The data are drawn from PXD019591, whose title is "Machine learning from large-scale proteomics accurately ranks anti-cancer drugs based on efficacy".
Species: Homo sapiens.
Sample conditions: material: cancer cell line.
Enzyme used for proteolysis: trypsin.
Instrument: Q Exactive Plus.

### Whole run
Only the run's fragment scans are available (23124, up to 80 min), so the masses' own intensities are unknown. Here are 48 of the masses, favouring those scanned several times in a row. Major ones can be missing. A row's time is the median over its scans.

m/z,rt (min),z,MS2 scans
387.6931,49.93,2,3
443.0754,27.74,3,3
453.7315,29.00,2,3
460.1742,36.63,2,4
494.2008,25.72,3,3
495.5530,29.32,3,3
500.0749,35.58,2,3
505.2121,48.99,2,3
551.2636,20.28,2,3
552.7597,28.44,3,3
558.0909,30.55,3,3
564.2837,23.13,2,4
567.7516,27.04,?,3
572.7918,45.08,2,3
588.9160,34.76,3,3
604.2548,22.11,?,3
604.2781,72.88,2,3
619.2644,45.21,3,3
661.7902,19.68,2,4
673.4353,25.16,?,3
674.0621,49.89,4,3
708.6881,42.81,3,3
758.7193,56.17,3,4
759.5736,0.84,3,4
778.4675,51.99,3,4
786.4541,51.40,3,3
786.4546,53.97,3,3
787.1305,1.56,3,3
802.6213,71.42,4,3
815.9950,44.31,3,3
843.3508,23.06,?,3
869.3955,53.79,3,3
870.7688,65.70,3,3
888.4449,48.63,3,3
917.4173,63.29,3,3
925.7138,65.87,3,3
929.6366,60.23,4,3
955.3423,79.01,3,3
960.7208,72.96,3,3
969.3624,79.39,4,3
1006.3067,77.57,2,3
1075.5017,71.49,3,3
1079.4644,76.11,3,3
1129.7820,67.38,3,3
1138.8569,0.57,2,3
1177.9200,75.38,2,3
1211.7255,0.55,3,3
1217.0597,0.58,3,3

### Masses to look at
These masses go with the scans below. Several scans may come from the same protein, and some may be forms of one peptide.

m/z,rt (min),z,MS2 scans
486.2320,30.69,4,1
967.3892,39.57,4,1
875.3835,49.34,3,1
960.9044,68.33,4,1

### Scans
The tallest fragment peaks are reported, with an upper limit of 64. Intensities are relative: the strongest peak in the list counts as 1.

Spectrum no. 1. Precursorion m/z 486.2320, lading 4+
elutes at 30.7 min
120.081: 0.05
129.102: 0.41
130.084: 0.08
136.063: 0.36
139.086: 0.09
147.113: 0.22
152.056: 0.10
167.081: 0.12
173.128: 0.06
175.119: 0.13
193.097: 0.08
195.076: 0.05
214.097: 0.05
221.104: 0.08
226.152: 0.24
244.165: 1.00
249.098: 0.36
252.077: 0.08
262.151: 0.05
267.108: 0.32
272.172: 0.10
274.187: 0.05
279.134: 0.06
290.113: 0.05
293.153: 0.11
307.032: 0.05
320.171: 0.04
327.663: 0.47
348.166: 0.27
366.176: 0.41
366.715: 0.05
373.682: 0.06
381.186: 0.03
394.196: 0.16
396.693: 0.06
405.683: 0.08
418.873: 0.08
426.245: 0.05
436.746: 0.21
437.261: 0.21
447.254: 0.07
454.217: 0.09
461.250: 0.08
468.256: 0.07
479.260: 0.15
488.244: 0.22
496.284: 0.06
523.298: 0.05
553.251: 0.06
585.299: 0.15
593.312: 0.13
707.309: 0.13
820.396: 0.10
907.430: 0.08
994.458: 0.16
Fragment matches: 147.11 y1 +K; 244.17 y2 +P; 267.11 b2 +EH; 366.18 b3 +V; 479.26 b4 +L; 129.10 y1-H2O; 130.08 y1-NH3; 249.10 b2-H2O; 348.17 b3-H2O; 461.25 b4-H2O; 381.19 HKD internal
Candidate: EHVLQSS[Phospho]LSQEHKDPK
Certainty: 0.40
Other contenders: EHVLQS[Phospho]SLSQEHKDPK (0.30); EHVLQSSLS[Phospho]QEHKDPK (0.15)
The peaks do not settle the modification site.

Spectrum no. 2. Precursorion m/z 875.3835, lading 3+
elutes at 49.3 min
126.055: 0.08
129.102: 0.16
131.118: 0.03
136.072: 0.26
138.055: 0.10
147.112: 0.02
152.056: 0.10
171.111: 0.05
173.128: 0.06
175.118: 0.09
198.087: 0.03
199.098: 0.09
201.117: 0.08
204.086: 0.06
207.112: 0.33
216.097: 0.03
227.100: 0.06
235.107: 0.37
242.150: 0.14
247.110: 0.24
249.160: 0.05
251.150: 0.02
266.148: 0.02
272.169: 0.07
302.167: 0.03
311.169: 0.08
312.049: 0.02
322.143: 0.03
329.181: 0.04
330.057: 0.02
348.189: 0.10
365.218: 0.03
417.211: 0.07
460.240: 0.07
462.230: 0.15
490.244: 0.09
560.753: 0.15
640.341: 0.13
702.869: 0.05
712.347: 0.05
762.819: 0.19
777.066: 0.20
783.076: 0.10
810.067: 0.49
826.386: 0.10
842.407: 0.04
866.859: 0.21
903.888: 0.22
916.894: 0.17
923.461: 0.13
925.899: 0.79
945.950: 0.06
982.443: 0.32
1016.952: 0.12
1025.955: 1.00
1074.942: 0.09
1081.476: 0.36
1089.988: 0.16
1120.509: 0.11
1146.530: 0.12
Fragment matches: 175.12 y1 +R; 272.17 y2 +P; 490.24 y4 +SM; 1120.51 y9; 560.75 y9(2+); 1074.94 y18(2+); 235.11 b2 +AY; 348.19 b3 +L; 762.82 y13-H3PO4(2+); 925.90 y16-H3PO4(2+); 982.44 y17-H3PO4(2+); 1025.96 y18-H3PO4(2+); 1089.99 y19-H3PO4(2+); 1146.53 y20-H3PO4(2+); 207.11 a2; 198.09 QS-H2O internal; 216.10 QS internal; 242.15 LQ internal; 302.17 SIT internal; 311.17 LQS-H2O internal; 329.18 LQS internal; 136.07 immonium Y
Candidate: AYLQSITPQGYS[Phospho]DSEERESMPR
Certainty: 0.80
Other contenders: AYLQSIT[Phospho]PQGYSDSEERESMPR (0.10)
The peaks do not settle the modification site.

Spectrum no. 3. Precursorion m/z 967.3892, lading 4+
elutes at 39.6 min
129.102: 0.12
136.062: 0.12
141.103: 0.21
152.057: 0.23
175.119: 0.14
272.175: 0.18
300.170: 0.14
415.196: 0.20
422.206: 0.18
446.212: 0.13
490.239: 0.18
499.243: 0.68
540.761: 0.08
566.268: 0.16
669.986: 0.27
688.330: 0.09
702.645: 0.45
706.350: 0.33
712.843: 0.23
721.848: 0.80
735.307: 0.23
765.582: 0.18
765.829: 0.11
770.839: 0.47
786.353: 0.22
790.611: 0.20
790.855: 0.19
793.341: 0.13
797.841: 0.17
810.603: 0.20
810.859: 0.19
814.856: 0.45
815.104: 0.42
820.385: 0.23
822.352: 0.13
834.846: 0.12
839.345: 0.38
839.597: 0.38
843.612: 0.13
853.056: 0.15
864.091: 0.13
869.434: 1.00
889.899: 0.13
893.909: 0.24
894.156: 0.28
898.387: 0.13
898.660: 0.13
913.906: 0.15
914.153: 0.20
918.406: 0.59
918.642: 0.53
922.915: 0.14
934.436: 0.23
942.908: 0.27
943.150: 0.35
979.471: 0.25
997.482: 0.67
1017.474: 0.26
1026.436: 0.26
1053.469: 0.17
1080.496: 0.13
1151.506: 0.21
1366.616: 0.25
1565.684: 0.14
Fragment matches: 175.12 y1 +R; 706.35 y8; 422.21 y9(2+) +H; 997.48 y11 +PG; 499.24 y11(2+); 770.84 y16(2+); 735.31 y22(3+); 300.17 b2 +IW; 415.20 b3 +D; 934.44 b8; 688.33 y8-H2O; 979.47 y11-H2O; 490.24 y11-H2O(2+); 540.76 y12-H3PO4(2+); 721.85 y16-H3PO4(2+); 898.39 y19-H3PO4(2+); 1053.47 y22-H3PO4(2+); 1017.47 b9-H3PO4; 1565.68 b15-H3PO4; 272.18 a2; 942.91 parent-H3PO4(4+)
Candidate: IWDPTPSHT[Phospho]PAGAAT[Phospho]PGRGDT[Phospho]PGHAT[Phospho]PGHGGATSSAR
Certainty: 0.30
Other contenders: IWDPT[Phospho]PSHTPAGAAT[Phospho]PGRGDT[Phospho]PGHAT[Phospho]PGHGGATSSAR (0.25); IWDPTPS[Phospho]HTPAGAAT[Phospho]PGRGDT[Phospho]PGHAT[Phospho]PGHGGATSSAR (0.15); IWDPT[Phospho]PSHT[Phospho]PAGAATPGRGDT[Phospho]PGHAT[Phospho]PGHGGATSSAR (0.05)
The peaks do not settle the modification site.

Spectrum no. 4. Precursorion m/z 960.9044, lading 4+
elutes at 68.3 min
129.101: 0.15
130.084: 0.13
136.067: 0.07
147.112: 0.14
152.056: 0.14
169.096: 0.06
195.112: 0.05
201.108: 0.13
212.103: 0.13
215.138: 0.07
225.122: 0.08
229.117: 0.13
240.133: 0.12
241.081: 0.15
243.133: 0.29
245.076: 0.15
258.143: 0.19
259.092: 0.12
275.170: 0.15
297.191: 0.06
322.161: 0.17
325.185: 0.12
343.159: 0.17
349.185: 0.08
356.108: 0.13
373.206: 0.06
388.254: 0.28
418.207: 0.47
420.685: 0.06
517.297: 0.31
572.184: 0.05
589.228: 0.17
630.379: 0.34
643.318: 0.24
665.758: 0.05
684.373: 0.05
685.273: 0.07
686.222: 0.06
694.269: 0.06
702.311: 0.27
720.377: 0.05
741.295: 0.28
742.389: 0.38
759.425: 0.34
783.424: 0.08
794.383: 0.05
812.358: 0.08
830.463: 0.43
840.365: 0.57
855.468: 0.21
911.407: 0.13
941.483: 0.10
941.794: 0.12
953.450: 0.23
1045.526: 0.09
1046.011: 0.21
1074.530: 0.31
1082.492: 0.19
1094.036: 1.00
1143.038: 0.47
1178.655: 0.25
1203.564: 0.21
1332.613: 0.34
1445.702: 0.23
Fragment matches: 147.11 y1 +K; 275.17 y2 +Q; 388.25 y3 +L; 517.30 y4 +E; 630.38 y5 +L; 759.43 y6 +E; 830.46 y7 +A; 1074.53 y9 +DE; 1203.56 y10 +E; 1332.61 y11 +E; 1445.70 y12 +L; 1143.04 y20(2+); 229.12 b2 +VE; 343.16 b3 +N; 589.23 b5 +MD; 702.31 b6 +I; 129.10 y1-H2O; 130.08 y1-NH3; 258.14 y2-NH3; 742.39 y6-NH3; 941.48 y8-H2O; 1045.53 y19-H3PO4(2+); 1094.04 y20-H3PO4(2+); 685.27 b6-NH3; 169.10 AP internal; 195.11 PP internal; 215.14 LE-CO internal; 225.12 LE-H2O internal; 241.08 EE-H2O internal; 243.13 LE internal; 245.08 DE internal; 259.09 EE internal; 325.19 PQV internal; 349.19 PPPG internal
Candidate: VENMDIS[Phospho]DEEEGGAPPPGS[Phospho]PQVLEEDEAELELQK
Certainty: 0.99
Other contenders: -

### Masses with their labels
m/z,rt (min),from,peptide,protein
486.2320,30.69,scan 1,EHVLQSS[Phospho]LSQEHKDPK (site uncertain),RFX5
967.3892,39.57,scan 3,IWDPTPSHT[Phospho]PAGAAT[Phospho]PGRGDT[Phospho]PGHAT[Phospho]PGHGGATSSAR (only a guess),"SF3B1, if the peptide is right"
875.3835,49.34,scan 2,AYLQSITPQGYS[Phospho]DSEERESMPR (site uncertain),ZEB2
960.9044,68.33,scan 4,VENMDIS[Phospho]DEEEGGAPPPGS[Phospho]PQVLEEDEAELELQK,SART1